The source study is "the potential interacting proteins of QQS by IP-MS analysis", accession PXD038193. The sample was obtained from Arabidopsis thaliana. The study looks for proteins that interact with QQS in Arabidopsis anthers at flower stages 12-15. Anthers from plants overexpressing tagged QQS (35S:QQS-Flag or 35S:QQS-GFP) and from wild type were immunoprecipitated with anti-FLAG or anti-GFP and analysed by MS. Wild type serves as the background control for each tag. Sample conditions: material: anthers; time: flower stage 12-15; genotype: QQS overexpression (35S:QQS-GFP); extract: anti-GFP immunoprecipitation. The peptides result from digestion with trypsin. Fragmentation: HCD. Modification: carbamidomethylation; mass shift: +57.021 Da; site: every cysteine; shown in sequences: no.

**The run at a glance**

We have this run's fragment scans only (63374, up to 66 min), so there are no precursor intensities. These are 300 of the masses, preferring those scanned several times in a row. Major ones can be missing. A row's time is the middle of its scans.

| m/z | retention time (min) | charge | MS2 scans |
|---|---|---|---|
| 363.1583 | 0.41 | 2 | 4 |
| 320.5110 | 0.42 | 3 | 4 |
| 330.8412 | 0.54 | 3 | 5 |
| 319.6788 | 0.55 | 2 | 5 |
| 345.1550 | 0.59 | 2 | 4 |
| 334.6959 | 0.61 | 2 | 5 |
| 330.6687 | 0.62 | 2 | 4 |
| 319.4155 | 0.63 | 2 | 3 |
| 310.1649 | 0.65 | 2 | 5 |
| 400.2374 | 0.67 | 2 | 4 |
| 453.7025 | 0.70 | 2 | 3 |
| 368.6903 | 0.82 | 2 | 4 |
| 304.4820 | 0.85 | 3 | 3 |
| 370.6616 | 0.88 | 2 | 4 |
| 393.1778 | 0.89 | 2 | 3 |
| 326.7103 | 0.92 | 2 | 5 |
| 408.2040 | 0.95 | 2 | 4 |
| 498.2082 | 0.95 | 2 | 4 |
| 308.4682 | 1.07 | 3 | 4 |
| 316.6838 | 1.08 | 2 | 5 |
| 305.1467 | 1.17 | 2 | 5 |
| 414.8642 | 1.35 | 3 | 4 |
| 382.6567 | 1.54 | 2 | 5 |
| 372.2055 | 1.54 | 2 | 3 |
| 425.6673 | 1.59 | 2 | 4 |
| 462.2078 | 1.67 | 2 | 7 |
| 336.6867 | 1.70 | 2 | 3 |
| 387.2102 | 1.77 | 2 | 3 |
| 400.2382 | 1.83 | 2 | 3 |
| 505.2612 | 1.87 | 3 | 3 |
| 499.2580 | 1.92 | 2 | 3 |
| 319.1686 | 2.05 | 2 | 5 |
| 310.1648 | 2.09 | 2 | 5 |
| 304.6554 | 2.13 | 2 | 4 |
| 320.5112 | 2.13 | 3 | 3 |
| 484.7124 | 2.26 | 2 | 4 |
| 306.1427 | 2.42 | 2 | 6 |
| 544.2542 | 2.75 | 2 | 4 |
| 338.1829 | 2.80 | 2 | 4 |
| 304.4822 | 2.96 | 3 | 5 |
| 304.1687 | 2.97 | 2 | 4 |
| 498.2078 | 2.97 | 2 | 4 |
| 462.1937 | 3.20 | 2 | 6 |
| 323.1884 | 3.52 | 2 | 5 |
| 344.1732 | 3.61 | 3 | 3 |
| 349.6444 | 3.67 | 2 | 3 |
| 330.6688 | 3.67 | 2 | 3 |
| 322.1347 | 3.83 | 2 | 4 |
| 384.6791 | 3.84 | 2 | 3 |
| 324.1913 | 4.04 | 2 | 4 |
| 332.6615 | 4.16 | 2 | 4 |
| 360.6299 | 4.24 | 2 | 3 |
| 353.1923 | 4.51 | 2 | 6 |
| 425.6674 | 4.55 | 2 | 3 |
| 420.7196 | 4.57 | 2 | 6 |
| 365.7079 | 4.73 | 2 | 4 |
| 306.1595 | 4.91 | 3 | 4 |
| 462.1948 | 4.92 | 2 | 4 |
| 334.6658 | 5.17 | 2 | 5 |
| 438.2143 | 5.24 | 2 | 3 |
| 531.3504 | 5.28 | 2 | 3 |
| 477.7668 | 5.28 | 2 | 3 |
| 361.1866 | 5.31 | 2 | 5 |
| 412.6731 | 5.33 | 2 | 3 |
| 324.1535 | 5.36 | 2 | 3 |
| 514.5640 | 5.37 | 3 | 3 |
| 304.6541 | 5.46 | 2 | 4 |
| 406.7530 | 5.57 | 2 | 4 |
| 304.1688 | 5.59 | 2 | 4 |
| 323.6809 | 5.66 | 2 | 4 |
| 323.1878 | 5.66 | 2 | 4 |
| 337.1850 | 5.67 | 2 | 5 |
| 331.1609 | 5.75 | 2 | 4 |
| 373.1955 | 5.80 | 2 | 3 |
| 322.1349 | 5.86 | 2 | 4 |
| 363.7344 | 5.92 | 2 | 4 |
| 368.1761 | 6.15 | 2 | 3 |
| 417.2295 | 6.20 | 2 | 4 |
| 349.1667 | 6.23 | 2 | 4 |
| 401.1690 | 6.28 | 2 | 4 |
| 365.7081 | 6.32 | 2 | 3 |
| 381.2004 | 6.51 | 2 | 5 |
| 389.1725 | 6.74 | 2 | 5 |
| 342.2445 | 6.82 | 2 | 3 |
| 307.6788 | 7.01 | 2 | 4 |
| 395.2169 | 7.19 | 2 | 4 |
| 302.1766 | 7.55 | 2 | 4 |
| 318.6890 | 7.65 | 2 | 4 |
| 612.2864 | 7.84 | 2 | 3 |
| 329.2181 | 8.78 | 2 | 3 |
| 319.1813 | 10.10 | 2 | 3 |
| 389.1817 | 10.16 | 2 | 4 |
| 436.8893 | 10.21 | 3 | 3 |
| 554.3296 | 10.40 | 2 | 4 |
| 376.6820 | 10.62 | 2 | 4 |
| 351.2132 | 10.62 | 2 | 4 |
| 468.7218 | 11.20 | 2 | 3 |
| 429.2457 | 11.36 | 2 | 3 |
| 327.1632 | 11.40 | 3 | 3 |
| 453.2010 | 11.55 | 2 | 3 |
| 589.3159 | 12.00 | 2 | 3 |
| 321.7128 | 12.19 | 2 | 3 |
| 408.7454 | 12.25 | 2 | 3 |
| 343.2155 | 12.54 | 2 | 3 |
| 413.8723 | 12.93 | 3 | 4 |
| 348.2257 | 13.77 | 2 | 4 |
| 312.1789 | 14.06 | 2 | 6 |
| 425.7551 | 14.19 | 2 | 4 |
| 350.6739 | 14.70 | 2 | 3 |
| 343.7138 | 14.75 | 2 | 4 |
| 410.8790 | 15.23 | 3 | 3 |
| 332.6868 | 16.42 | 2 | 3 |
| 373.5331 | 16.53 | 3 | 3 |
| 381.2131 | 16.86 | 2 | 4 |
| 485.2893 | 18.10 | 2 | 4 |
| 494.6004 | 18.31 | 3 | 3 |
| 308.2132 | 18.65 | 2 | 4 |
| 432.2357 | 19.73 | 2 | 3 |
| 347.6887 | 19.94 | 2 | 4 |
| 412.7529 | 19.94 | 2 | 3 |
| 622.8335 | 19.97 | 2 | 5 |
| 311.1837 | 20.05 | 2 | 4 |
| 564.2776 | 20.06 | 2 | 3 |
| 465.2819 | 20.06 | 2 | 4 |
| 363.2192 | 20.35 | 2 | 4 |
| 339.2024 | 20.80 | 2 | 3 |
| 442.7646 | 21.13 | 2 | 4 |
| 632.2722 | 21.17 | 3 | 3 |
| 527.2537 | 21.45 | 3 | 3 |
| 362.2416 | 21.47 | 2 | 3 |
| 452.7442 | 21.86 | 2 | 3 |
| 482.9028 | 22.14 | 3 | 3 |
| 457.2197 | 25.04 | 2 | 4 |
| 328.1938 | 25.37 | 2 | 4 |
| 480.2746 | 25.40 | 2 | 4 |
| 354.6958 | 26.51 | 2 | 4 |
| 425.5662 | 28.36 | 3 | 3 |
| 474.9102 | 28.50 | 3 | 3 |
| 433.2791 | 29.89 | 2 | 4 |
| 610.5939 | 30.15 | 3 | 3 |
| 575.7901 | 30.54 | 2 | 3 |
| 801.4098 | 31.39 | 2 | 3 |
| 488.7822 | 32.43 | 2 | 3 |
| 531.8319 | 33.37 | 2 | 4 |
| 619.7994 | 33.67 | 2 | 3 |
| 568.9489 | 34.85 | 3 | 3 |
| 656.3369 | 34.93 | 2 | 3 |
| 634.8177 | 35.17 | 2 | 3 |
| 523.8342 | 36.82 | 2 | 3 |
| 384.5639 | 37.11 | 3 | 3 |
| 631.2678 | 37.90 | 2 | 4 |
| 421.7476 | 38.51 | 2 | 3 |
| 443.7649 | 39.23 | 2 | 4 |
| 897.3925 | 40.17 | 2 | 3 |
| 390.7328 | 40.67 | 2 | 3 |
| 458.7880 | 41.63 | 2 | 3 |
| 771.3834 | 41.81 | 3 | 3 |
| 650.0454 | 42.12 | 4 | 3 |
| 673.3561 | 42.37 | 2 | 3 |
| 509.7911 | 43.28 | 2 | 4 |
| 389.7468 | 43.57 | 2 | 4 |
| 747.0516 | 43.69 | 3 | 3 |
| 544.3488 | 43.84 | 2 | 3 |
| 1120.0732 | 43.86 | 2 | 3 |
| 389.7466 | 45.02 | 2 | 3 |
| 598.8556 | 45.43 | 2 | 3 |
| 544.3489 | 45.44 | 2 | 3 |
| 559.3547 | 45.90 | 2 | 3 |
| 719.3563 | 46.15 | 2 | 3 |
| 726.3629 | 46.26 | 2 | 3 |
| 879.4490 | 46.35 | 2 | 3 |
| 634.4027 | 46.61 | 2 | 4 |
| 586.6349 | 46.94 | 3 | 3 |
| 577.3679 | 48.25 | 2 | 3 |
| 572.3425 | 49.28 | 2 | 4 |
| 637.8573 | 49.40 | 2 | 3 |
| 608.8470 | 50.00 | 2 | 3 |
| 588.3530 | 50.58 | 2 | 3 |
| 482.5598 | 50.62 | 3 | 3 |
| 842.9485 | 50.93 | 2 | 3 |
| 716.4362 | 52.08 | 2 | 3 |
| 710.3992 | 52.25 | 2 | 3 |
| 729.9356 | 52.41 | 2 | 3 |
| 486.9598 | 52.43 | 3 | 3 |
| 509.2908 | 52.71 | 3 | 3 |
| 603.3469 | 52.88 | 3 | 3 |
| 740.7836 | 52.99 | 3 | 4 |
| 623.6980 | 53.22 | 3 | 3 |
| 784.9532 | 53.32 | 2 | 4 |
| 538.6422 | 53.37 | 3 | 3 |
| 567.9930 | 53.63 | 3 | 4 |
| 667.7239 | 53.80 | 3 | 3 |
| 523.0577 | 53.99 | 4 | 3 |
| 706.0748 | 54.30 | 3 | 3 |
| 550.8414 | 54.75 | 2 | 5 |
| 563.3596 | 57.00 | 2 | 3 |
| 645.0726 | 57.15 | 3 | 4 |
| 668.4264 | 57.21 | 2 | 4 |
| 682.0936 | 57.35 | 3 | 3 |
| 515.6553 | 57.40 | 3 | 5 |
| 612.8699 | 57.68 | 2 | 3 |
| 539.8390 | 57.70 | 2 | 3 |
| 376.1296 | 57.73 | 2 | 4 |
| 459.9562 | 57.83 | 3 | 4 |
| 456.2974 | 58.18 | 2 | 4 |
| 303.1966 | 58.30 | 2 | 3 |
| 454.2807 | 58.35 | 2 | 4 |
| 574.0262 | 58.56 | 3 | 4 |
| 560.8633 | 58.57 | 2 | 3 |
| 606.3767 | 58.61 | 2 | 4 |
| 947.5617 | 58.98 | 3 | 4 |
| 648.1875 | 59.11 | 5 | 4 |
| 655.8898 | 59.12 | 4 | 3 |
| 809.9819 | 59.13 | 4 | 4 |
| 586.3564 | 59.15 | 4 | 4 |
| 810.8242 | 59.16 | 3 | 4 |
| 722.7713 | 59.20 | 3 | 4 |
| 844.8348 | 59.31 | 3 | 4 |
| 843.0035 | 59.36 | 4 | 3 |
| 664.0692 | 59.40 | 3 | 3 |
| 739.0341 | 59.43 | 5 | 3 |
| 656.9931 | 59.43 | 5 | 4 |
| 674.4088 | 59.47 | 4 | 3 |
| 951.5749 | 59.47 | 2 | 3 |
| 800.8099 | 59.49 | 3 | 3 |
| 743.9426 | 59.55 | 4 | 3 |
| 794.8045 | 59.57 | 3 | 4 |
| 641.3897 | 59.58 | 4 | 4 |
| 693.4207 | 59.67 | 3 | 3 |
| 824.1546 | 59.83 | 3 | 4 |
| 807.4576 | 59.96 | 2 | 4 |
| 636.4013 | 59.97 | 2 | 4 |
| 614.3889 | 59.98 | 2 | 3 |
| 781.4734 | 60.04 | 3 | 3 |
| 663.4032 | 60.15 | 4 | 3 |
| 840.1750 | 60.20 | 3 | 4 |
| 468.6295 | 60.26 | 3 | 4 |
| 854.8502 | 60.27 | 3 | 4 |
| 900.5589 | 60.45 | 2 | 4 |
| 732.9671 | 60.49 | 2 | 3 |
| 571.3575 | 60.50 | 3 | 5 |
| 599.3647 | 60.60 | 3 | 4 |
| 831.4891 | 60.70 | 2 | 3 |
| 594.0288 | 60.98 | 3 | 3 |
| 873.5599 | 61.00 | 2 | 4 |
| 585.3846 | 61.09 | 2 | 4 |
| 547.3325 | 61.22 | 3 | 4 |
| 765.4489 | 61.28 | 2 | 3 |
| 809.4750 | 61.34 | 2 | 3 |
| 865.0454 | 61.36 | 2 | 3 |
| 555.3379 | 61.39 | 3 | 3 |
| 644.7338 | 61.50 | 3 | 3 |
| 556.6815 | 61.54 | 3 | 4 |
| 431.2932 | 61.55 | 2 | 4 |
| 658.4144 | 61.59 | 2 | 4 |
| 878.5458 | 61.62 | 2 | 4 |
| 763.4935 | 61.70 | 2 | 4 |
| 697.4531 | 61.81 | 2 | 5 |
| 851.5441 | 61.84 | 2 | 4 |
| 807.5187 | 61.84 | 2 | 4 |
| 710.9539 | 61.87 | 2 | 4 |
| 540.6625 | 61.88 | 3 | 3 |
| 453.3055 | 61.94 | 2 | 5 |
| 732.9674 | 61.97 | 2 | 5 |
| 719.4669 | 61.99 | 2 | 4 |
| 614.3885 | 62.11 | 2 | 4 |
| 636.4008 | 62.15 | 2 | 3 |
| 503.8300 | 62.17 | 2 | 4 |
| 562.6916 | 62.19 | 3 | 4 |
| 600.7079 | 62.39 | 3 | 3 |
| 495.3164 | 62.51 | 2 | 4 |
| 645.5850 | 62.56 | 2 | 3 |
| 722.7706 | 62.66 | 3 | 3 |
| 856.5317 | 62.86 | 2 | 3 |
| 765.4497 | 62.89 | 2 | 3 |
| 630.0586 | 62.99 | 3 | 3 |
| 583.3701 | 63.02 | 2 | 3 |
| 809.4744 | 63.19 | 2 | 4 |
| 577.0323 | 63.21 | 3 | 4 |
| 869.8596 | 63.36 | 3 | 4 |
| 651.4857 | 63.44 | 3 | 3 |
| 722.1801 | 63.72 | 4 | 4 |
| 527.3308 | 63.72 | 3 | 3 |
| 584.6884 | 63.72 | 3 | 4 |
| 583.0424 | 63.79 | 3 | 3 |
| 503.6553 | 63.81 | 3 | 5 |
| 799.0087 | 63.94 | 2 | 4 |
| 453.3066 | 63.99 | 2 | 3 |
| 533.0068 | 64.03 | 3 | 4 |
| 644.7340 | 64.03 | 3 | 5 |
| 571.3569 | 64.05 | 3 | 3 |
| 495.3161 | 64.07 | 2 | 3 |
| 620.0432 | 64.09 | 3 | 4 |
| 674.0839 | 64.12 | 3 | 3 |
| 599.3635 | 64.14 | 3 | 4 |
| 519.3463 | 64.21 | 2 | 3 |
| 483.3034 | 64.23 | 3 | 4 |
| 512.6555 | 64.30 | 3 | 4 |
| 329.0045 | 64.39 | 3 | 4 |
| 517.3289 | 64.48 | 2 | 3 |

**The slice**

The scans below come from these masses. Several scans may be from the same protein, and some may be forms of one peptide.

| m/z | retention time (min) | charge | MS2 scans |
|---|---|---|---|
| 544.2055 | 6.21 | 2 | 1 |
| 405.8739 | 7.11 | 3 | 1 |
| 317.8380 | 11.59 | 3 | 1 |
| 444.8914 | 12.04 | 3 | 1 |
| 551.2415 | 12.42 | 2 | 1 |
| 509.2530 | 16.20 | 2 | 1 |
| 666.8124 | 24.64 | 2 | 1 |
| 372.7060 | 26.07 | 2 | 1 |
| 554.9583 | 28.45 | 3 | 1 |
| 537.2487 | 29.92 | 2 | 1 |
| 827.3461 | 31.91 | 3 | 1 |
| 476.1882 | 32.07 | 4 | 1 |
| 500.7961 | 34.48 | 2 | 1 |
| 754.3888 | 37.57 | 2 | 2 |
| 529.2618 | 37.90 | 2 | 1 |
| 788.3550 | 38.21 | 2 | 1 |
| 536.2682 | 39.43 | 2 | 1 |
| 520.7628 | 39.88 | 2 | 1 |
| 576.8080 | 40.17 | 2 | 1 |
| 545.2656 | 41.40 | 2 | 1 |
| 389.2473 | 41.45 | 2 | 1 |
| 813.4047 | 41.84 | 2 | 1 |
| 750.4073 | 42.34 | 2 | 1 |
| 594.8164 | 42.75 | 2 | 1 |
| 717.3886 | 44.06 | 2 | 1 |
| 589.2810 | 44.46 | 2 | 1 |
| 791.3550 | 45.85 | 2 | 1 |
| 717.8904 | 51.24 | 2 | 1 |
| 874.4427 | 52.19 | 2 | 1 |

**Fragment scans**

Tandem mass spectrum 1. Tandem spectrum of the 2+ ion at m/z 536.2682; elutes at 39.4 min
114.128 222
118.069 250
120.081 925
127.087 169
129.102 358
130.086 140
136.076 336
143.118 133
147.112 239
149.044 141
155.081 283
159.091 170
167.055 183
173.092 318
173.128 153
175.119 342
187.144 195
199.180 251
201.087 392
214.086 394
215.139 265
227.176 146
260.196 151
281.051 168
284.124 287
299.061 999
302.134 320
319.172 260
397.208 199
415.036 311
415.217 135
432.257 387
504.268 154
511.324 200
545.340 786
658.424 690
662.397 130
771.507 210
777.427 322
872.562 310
Assigned peaks: y1 175.119, y5 662.397, y6 777.427, p-CH4SO(2+) 504.268, immonium F 120.081
Candidates:
  FM(+15.99)DNLFLR	90%
Source protein: Brefeldin A-inhibited guanine nucleotide-exchange protein 5 (BIG5, F4IXW2)
Likely also present: AETLILLSGR [z=2] - b2 201.087, b3 302.134, y3 319.172, b4 415.217, y4 432.257, y5 545.340, y6 658.424, y7 771.507, y8 872.562

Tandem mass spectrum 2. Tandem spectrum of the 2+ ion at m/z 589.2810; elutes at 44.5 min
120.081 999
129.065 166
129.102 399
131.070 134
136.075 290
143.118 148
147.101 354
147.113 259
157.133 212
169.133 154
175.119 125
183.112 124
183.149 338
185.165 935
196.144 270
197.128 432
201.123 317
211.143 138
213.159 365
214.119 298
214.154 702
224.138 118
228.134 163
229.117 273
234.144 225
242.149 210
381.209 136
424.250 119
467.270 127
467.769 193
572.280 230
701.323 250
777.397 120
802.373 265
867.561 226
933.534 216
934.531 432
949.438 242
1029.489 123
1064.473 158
Assigned peaks: y1 175.119, y4 572.280, y5 701.323, y6 802.373, y7 949.438, y8 1064.473, b2 229.117, a2 201.123, immonium F 120.081, immonium Y 136.075
Candidates:
  LDFTEFYSR	99%
Source protein: Gamma-tubulin complex component 3 (GCP3, Q9FG37)

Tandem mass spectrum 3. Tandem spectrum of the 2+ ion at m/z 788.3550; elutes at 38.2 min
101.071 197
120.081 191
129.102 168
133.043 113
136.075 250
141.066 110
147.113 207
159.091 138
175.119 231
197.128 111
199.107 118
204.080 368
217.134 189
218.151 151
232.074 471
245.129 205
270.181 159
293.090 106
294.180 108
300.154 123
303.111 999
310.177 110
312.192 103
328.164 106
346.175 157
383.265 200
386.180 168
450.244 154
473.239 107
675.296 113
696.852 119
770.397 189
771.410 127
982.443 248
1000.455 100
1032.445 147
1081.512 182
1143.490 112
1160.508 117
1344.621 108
Assigned peaks: y1 147.113, y2 310.177, y3 473.239, y5 675.296, y8 1032.445, y9 1160.508, y11 1344.621, b2 232.074, b3 303.111, y1-H2O 129.102, y6-NH3(2+) 386.180, y9-NH3 1143.490, a1 133.043, a2 204.080, immonium Q 101.071, immonium Y 136.075
Candidates:
  CAALQDELSDYYK	99%
Source protein: Gamma-tubulin complex component 3 (GCP3, Q9FG37)

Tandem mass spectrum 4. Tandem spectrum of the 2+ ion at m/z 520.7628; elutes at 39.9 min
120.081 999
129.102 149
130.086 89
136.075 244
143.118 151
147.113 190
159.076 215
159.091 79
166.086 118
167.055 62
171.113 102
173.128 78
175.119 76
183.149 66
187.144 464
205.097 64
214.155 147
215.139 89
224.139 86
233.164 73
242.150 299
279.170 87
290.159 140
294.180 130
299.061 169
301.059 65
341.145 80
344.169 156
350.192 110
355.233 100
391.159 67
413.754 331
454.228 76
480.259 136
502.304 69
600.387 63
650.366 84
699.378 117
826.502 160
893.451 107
Assigned peaks: y1 147.113, y2 294.180, y5 650.366, b4 391.159, y1-H2O 129.102, y1-NH3 130.086, a2 205.097, immonium F 120.081
Candidates:
  TMGTAERFK	70%
Source protein: TRAF-like family protein (At2g32870, F4IUR7), if the peptide is right

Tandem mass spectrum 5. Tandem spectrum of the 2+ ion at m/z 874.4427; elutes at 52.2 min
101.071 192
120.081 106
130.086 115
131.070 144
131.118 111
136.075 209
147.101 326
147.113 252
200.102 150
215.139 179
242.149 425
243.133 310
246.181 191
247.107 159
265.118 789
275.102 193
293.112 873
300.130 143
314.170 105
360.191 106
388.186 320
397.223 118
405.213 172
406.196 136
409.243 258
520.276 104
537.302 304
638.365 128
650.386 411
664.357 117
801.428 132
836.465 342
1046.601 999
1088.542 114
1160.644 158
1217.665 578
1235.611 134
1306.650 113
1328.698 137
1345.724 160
Assigned peaks: y1 147.113, y2 246.181, y10 1088.542, y11 1235.611, y12 1306.650, b2 243.133, b3 314.170, y1-NH3 130.086, a2 215.139, immonium Q 101.071, immonium F 120.081
Candidates:
  IEAQAFADLLEEGDVK	90%
Source protein: hypothetical protein (AT9943_LOCUS14375, A0A7G2EX61)

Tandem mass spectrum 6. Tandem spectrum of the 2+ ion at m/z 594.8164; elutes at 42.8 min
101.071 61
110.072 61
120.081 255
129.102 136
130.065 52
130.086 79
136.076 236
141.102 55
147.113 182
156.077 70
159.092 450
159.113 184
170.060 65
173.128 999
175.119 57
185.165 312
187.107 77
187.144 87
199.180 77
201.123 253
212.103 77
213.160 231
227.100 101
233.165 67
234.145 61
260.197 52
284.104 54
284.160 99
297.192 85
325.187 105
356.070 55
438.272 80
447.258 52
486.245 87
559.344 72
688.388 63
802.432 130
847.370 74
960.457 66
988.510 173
Assigned peaks: y1 147.113, y2 260.197, y5 559.344, y6 688.388, y7 802.432, y8 988.510, b2 201.123, y1-H2O 129.102, y1-NH3 130.086, y8-NH3(2+) 486.245, a2 173.128, immonium W 159.092
Candidates:
  SIWNEADIIK	99%
Source protein: Probable fructokinase-5 (At4g10260, O82616)

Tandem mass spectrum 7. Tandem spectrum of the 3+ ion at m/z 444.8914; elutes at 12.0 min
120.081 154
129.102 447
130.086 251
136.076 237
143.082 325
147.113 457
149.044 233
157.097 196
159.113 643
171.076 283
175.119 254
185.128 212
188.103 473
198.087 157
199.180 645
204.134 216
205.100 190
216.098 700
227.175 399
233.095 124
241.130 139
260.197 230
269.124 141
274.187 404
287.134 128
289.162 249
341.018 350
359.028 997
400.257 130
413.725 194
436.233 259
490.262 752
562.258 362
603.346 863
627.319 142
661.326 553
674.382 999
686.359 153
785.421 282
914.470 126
Assigned peaks: y1 175.119, y6 686.359, y7 785.421, y8 914.470, a2 159.113
Candidates:
  SVTMEVGDNKPR	75%
Source protein: Brefeldin A-inhibited guanine nucleotide-exchange protein 5 (BIG5, F4IXW2), if the peptide is right

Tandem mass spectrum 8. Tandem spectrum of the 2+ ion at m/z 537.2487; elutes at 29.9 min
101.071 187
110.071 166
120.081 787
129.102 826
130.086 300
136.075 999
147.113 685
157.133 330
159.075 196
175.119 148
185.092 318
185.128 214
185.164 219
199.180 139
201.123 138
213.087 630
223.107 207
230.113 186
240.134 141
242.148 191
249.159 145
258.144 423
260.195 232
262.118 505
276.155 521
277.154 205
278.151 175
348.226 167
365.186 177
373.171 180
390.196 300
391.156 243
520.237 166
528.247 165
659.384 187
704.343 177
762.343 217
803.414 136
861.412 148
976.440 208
Assigned peaks: y1 147.113, y2 278.151, y3 365.186, y4 528.247, y6 762.343, y7 861.412, y8 976.440, b2 213.087, y1-H2O 129.102, y1-NH3 130.086, a2 185.092, immonium F 120.081, immonium Y 136.075
Candidates:
  PDVSFYSMK	90%
Source protein: Eukaryotic translation initiation factor 3 subunit B (TIF3B1, Q9C5Z1)

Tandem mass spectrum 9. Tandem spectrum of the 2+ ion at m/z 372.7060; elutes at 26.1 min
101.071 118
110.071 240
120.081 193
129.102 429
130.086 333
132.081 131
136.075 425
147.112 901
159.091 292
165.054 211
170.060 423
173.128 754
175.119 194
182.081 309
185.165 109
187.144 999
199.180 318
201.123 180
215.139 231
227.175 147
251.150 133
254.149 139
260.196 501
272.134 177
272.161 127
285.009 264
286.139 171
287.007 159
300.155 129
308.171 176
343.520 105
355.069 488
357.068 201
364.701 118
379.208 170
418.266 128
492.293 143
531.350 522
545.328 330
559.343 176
Assigned peaks: y1 182.081, b4 379.208, b5 492.293, b6-H2O 545.328, a2 101.071, immonium H 110.071, immonium Y 136.075
Candidates:
  AGIHIAY	55%
Source protein: Brefeldin A-inhibited guanine nucleotide-exchange protein 5 (BIG5, F4IXW2), if the peptide is right

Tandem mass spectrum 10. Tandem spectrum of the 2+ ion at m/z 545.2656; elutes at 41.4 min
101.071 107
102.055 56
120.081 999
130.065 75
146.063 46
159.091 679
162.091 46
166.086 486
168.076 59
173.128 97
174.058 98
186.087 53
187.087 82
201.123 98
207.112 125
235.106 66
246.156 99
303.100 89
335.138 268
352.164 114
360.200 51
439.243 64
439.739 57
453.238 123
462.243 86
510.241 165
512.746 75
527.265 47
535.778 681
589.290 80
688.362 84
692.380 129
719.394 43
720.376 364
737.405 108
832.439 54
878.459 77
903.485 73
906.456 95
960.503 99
Assigned peaks: y2 246.156, y5 589.290, y6 688.362, b1 174.058, b2 303.100, a1 146.063, immonium E 102.055
Candidates:
  (+42.01)-MEVVDIDAR	90%
Source protein: Eukaryotic translation initiation factor 3 subunit B (TIF3B1, Q9C5Z1)

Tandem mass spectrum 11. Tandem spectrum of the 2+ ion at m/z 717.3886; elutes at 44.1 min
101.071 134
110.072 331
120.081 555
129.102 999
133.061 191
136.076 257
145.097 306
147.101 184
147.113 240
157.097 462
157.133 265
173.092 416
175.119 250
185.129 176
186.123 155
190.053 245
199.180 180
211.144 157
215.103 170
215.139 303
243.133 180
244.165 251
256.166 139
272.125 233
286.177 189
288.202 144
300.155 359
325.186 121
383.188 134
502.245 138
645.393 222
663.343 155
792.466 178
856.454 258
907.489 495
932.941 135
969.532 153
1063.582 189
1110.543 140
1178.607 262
Assigned peaks: y1 147.113, y7 645.393, y8 792.466, y9 907.489, y11 1063.582, y12 1178.607, b2 157.097, b3 256.166, a2 129.102, int. VDG 272.125, immonium F 120.081
Candidates:
  GVVDGVDFGATGLVK	99%
Source protein: Probable amino-acid acetyltransferase NAGS1, chloroplastic (NAGS1, Q84JF4)

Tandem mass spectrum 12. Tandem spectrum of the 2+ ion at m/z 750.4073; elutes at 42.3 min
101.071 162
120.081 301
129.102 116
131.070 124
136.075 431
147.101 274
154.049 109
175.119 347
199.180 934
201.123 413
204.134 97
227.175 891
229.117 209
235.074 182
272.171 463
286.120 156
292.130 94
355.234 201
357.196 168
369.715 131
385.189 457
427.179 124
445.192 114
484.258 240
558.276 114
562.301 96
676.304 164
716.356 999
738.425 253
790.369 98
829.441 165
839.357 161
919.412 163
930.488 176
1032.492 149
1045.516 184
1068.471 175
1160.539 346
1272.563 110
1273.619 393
Assigned peaks: y1 175.119, y7 790.369, y8 919.412, y9 1032.492, b2 227.175, b3 355.234, a2 199.180, int. LESD 445.192, immonium Q 101.071
Candidates:
  ILQLLESDDANIR	99%
Source protein: Kinesin-like protein KIN-UB (KINUB, Q9LPC6)

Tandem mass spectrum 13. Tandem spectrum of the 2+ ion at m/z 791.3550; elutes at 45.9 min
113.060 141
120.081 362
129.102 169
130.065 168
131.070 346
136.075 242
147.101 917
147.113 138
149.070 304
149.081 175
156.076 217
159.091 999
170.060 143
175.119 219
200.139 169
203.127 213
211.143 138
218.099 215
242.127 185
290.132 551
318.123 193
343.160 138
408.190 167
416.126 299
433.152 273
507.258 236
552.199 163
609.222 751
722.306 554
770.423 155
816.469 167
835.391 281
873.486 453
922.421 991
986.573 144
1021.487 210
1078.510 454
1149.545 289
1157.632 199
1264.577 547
Assigned peaks: y1 175.119, y4 552.199, y5 609.222, y6 722.306, y7 835.391, y8 922.421, y9 1021.487, y10 1078.510, y11 1149.545, y12 1264.577, b2 318.123, b3 433.152, a2 290.132, int. DAGV 343.160, immonium W 159.091
Candidates:
  WMDAGVSLLGGCCR	99%
Source protein: hypothetical protein (AT9943_LOCUS14375, A0A7G2EX61)

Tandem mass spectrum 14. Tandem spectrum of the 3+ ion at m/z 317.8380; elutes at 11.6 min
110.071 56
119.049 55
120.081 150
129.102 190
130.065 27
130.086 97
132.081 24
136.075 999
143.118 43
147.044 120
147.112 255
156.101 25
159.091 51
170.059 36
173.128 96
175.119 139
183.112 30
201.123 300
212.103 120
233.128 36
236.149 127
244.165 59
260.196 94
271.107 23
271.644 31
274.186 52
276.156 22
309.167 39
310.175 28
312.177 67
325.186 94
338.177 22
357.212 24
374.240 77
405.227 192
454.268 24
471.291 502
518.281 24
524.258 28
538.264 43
Assigned peaks: y1 175.119, y2 312.177, y4 524.258, b2 201.123, b2-H2O 183.112, a2 173.128, immonium H 110.071
Candidates:
  LSINPDHR	55%
Source protein: BRISC and BRCA1-A complex member 1 (At4g32960, A0A654FV28), if the peptide is right

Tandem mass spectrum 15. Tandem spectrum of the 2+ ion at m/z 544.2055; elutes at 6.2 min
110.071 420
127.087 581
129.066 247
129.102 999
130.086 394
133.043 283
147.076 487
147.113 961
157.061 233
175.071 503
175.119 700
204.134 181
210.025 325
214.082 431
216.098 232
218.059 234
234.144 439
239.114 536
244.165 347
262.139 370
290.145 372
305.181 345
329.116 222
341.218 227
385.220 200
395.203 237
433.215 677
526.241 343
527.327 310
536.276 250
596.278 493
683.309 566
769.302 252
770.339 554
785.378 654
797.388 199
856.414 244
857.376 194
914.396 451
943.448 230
Assigned peaks: y1 147.113, y2 262.139, y7 769.302, b2 218.059, y1-H2O 129.102, y1-NH3 130.086, a1 133.043
Candidates:
  CGTSSSMDDK	90%
Source protein: hypothetical protein (AT9943_LOCUS14375, A0A7G2EX61)

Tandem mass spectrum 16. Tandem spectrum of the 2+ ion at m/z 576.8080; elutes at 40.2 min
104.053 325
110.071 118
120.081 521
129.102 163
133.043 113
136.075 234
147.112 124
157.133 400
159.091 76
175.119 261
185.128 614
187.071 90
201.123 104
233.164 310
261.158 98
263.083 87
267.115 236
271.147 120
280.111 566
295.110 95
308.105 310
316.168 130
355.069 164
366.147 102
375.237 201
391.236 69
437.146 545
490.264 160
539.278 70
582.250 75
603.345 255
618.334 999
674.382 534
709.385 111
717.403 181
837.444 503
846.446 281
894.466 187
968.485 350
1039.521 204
Assigned peaks: y1 175.119, y3 375.237, y4 490.264, y5 603.345, y6 674.382, y7 837.444, y8 968.485, y9 1039.521, b2 185.128, b3 316.168, a2 157.133, int. SL 201.123, int. MY-CO 267.115, int. MY 295.110, int. AMY 366.147, immonium M 104.053, immonium Y 136.075
Candidates:
  IAMYAIDSLR	99%
Source protein: Brefeldin A-inhibited guanine nucleotide-exchange protein 5 (BIG5, F4IXW2)
Likely also present: CFEVPFAAGR [z=2] - b2 308.105, b3 437.146, y6 618.334, y7 717.403, y8 846.446

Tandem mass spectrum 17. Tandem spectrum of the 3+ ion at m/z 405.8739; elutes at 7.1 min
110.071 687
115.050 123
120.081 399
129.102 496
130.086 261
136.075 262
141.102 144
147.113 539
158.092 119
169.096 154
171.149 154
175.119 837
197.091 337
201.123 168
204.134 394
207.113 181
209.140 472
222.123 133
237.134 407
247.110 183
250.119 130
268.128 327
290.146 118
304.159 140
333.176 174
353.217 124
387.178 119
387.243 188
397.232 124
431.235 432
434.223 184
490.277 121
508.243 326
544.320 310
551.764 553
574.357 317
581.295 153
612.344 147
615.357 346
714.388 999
Assigned peaks: y1 175.119, y2 304.159, y9(2+) 508.243, y10(2+) 551.764, b2 201.123, y1-NH3 158.092
Candidates:
  LSSQRPGGEER	80%
Source protein: Brefeldin A-inhibited guanine nucleotide-exchange protein 5 (BIG5, F4IXW2), if the peptide is right

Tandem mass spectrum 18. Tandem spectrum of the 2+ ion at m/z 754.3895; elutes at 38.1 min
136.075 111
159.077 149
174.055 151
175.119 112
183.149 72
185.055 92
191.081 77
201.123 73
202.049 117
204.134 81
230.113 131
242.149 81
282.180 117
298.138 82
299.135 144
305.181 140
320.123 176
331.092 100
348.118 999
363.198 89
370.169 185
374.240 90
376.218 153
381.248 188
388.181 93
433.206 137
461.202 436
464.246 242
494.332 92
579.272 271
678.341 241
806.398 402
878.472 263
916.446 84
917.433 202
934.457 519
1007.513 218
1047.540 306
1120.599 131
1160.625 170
Assigned peaks: y2 204.134, y3 305.181, y4 376.218, y9 878.472, y10 1007.513, y11 1120.599, b2 159.077, b5 388.181, b4-H2O 299.135, b5-H2O 370.169, int. ATG 230.113, int. GAL 242.149
Candidates:
  SATGALEGANFLATGK	90%
Source protein: Cysteine protease RD19A (RD19A, P43296)

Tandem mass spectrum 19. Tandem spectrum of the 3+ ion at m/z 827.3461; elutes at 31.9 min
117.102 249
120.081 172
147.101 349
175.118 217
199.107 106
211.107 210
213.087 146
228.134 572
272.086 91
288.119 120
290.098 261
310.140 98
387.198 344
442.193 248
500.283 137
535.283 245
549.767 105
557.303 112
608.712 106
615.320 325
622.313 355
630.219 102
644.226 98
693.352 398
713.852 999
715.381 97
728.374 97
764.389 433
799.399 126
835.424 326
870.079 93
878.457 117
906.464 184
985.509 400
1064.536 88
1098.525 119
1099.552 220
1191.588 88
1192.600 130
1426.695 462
Assigned peaks: y1 175.118, y5 535.283, y6 622.313, y7 693.352, y8 764.389, y9 835.424, y10 906.464, b10(2+) 608.712, b11(2+) 644.226, int. ASE 288.119
Candidates:
  VCCDDHGWADAASEAAAASGTTTR	90%
Source protein: Gamma-tubulin complex component 3 (GCP3, Q9FG37)

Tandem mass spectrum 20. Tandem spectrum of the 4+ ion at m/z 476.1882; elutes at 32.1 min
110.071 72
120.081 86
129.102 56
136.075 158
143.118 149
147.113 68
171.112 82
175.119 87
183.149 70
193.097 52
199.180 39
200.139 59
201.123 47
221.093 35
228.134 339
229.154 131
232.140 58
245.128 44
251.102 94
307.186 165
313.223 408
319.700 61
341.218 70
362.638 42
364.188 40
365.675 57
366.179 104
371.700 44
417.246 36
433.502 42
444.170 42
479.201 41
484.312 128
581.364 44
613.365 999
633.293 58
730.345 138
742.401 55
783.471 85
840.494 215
Assigned peaks: no ion series assigned
Candidates: no peptide assigned

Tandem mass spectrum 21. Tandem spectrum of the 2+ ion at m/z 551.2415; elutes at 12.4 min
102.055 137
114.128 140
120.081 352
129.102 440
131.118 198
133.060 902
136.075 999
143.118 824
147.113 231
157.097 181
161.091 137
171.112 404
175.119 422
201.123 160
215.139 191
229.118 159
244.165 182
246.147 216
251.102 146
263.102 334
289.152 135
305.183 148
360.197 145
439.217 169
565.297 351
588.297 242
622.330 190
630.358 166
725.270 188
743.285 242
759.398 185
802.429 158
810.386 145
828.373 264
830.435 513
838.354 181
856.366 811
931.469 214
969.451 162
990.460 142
Assigned peaks: y1 147.113, y3 305.183, y5 565.297, y1-H2O 129.102, a1 102.055, immonium Y 136.075
Candidates:
  EEDYPYTGK	90%
Source protein: Cysteine protease RD19A (RD19A, P43296)

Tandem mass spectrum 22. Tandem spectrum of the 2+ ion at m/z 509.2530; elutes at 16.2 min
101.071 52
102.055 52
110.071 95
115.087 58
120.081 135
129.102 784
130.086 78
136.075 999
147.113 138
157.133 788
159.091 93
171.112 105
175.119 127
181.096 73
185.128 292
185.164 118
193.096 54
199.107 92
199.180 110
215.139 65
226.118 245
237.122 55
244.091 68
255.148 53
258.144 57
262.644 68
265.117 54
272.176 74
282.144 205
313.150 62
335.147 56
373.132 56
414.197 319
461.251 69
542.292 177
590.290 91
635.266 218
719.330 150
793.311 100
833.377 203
Assigned peaks: y1 147.113, y3 461.251, y4 590.290, y5 719.330, y6 833.377, b2 185.128, y1-H2O 129.102, y1-NH3 130.086, y2-NH3 258.144, b3-NH3 282.144, a2 157.133, int. NEE 373.132, immonium Q 101.071, immonium E 102.055, immonium W 159.091
Candidates:
  ALNEEWQK	99%
Source protein: a variant or close relative of Eukaryotic translation initiation factor 3 subunit B (TIF3B1, Q9C5Z1)

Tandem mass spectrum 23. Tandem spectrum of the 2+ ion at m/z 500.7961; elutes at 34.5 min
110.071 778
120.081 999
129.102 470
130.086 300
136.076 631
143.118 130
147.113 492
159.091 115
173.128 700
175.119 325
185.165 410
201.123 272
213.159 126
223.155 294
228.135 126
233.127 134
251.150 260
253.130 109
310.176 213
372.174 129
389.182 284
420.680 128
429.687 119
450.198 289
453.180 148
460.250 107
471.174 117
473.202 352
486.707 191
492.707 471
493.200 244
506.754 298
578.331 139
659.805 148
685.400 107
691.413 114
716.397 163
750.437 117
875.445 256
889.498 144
Assigned peaks: y1 147.113, y2 310.176, y6 750.437, b2 251.150, b5 578.331, b6 691.413, y1-H2O 129.102, y1-NH3 130.086, a2 223.155, immonium H 110.071, immonium Y 136.076
Candidates:
  HLLDVLYK	99%
Source protein: Gamma-tubulin complex component 3 (GCP3, Q9FG37)

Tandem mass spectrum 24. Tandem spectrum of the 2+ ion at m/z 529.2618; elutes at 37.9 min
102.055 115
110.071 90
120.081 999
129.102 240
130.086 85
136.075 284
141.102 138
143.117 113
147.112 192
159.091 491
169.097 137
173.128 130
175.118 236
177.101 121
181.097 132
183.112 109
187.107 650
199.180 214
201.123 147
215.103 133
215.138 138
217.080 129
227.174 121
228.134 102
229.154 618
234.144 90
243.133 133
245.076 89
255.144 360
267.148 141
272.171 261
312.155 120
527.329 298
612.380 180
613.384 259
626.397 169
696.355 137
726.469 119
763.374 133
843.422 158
Assigned peaks: y1 147.112, y2 234.144, y6 696.355, y7 843.422, b2 215.103, y1-H2O 129.102, y1-NH3 130.086, a2 187.107, immonium E 102.055, immonium F 120.081, immonium Y 136.075
Candidates:
  DVFGYIESK	98%
Source protein: THO complex subunit 1 (THO1, Q93VM9)

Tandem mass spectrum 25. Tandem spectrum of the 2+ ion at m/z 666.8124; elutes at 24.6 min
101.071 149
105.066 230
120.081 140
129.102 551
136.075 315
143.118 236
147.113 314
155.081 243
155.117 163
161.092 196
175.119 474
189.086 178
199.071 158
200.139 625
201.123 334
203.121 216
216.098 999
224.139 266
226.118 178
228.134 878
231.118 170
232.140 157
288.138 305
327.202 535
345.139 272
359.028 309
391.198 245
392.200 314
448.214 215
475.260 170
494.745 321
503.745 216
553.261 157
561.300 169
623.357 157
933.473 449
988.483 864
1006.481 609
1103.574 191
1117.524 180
Assigned peaks: y1 175.119, y2 232.140, y4 448.214, y5 561.300, y9 988.483, y9(2+) 494.745, y10 1117.524, b2 216.098, b3 345.139, b2-NH3 199.071, immonium Q 101.071
Candidates:
  SQEPGSWISEGR	99%
Source protein: Gamma-tubulin complex component 3 (GCP3, Q9FG37)

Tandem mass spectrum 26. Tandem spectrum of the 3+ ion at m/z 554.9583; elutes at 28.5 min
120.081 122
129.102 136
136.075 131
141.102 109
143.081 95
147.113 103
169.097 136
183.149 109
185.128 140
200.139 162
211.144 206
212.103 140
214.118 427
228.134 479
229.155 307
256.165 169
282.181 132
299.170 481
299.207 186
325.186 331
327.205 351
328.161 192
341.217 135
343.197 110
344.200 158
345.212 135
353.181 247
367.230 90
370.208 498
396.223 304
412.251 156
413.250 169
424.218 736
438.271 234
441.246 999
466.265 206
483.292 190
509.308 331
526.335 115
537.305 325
Assigned peaks: y2 229.155, y4 343.197, b3 299.207, b6 526.335, y2-H2O 211.144, y4-H2O 325.186, b3-NH3 282.181, b3-H2O(2+) 141.102, b5-NH3 438.271, b6-NH3 509.308
Candidates:
  KIGVGASNSGHSPGAGGIP	30%
  PASFLTAEKEEEIAK	10%

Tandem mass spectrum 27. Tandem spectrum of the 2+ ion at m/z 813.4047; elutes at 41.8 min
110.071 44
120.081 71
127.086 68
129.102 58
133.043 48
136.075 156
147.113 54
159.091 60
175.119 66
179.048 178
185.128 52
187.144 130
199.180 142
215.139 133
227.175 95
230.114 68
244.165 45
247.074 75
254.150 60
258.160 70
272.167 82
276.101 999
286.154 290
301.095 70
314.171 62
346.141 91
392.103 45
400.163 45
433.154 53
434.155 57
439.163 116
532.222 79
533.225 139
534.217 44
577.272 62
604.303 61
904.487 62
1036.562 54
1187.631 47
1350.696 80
Assigned peaks: y1 147.113, y10 1036.562, b3 392.103, y1-H2O 129.102, immonium C(cam) 133.043, immonium Y 136.075
Candidates:
  ACCVVVEYVAGGTLK	60%
Source protein: hypothetical protein (AT9943_LOCUS14375, A0A7G2EX61), if the peptide is right

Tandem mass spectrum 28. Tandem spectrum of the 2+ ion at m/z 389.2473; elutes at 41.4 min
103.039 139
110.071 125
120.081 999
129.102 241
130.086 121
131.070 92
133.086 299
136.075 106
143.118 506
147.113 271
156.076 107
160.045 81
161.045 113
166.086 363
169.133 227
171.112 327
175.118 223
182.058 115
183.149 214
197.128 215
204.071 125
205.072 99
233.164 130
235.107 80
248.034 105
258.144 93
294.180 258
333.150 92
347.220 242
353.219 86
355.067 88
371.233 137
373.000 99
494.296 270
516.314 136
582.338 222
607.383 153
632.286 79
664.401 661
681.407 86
Assigned peaks: y1 147.113, y2 294.180, y4 494.296, y5 607.383, y6 664.401, b2 171.112, y1-H2O 129.102, y1-NH3 130.086, b4-H2O 353.219, a2 143.118, int. GIS 258.144, immonium F 120.081
Candidates:
  LGISLFK	90%
  IGISLFK	5%
Source protein: Cytochrome P450 705A1 (CYP705A1, Q0WQ07) (or a close relative)

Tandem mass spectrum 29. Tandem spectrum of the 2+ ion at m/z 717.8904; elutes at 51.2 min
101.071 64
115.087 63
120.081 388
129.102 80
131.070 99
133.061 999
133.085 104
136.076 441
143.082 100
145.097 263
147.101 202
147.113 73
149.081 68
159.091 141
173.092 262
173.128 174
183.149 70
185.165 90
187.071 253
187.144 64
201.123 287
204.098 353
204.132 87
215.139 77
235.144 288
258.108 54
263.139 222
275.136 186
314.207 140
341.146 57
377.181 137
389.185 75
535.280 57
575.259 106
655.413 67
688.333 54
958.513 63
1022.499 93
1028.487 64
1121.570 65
Assigned peaks: y1 147.113, y8 1022.499, y9 1121.570, b2 201.123, b3 314.207, b6 688.333, y1-H2O 129.102, a2 173.128, immonium Q 101.071
Candidates:
  SLIVDCIVQM(+15.99)IK	90%
Source protein: Brefeldin A-inhibited guanine nucleotide-exchange protein 5 (BIG5, F4IXW2)

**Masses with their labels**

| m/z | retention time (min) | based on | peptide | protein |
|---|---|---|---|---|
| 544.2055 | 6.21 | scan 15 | CGTSSSMDDK | hypothetical protein (A0A7G2EX61) |
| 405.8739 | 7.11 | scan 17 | LSSQRPGGEER (uncertain) | BIG5, if the peptide is right |
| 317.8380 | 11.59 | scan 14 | LSINPDHR (uncertain) | BRISC and BRCA1-A complex member 1 (A0A654FV28), if the peptide is right |
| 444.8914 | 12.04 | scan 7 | SVTMEVGDNKPR (uncertain) | BIG5, if the peptide is right |
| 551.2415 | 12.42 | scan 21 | EEDYPYTGK | RD19A |
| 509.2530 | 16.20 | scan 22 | ALNEEWQK | a variant or close relative of TIF3B1 |
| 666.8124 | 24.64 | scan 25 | SQEPGSWISEGR | GCP3 |
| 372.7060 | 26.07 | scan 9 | AGIHIAY (uncertain) | BIG5, if the peptide is right |
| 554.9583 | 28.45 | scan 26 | KIGVGASNSGHSPGAGGIP (only a guess) | - |
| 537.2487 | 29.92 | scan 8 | PDVSFYSMK | TIF3B1 |
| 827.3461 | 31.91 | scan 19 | VCCDDHGWADAASEAAAASGTTTR | GCP3 |
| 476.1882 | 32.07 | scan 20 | not assigned | - |
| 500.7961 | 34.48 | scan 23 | HLLDVLYK | GCP3 |
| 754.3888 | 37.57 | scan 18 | SATGALEGANFLATGK | RD19A |
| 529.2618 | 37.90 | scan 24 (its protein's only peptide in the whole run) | DVFGYIESK | THO1 (rests on one peptide) |
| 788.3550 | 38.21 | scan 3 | CAALQDELSDYYK | GCP3 |
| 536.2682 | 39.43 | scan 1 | FM(+15.99)DNLFLR | BIG5 |
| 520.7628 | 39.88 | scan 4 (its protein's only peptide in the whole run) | TMGTAERFK (uncertain) | TRAF-like family protein (F4IUR7), if the peptide is right (rests on one peptide) |
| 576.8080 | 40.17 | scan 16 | IAMYAIDSLR | BIG5 |
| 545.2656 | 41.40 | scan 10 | (+42.01)-MEVVDIDAR | TIF3B1 |
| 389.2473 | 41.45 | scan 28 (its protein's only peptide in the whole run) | LGISLFK | CYP705A1 (or a close relative) (rests on one peptide) |
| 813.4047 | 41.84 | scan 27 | ACCVVVEYVAGGTLK (uncertain) | hypothetical protein (A0A7G2EX61), if the peptide is right |
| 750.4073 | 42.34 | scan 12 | ILQLLESDDANIR | KINUB |
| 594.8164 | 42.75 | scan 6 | SIWNEADIIK | At4g10260 |
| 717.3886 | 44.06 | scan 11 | GVVDGVDFGATGLVK | NAGS1 |
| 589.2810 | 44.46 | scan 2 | LDFTEFYSR | GCP3 |
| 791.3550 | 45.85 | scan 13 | WMDAGVSLLGGCCR | hypothetical protein (A0A7G2EX61) |
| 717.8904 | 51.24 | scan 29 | SLIVDCIVQM(+15.99)IK | BIG5 |
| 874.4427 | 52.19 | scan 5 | IEAQAFADLLEEGDVK | hypothetical protein (A0A7G2EX61) |

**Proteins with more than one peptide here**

- Scans 1, 16 and 29: 3 peptides of Brefeldin A-inhibited guanine nucleotide-exchange protein 5 (BIG5, F4IXW2). These scans cover residues 1059-1068, 1107-1118 and 1489-1496 of its 1739 residues. Scans 7, 9 and 17 may belong here too.
- Scans 2, 3, 19, 23 and 25: 5 peptides of Gamma-tubulin complex component 3 (GCP3, Q9FG37). These scans cover residues 267-279, 437-460, 486-493, 763-774 and 825-833 of its 838 residues.
- Scans 5, 13 and 15: 3 peptides of hypothetical protein (AT9943_LOCUS14375, A0A7G2EX61). These scans cover residues 528-537, 604-619 and 716-729 of its 748 residues. Scan 27 may belong here too.
- Scans 8, 10 and 22: 3 peptides of Eukaryotic translation initiation factor 3 subunit B (TIF3B1, Q9C5Z1) or of its close relatives.
- Scans 18 and 21: 2 peptides of Cysteine protease RD19A (RD19A, P43296). These scans cover residues 163-178 and 227-235 of its 368 residues.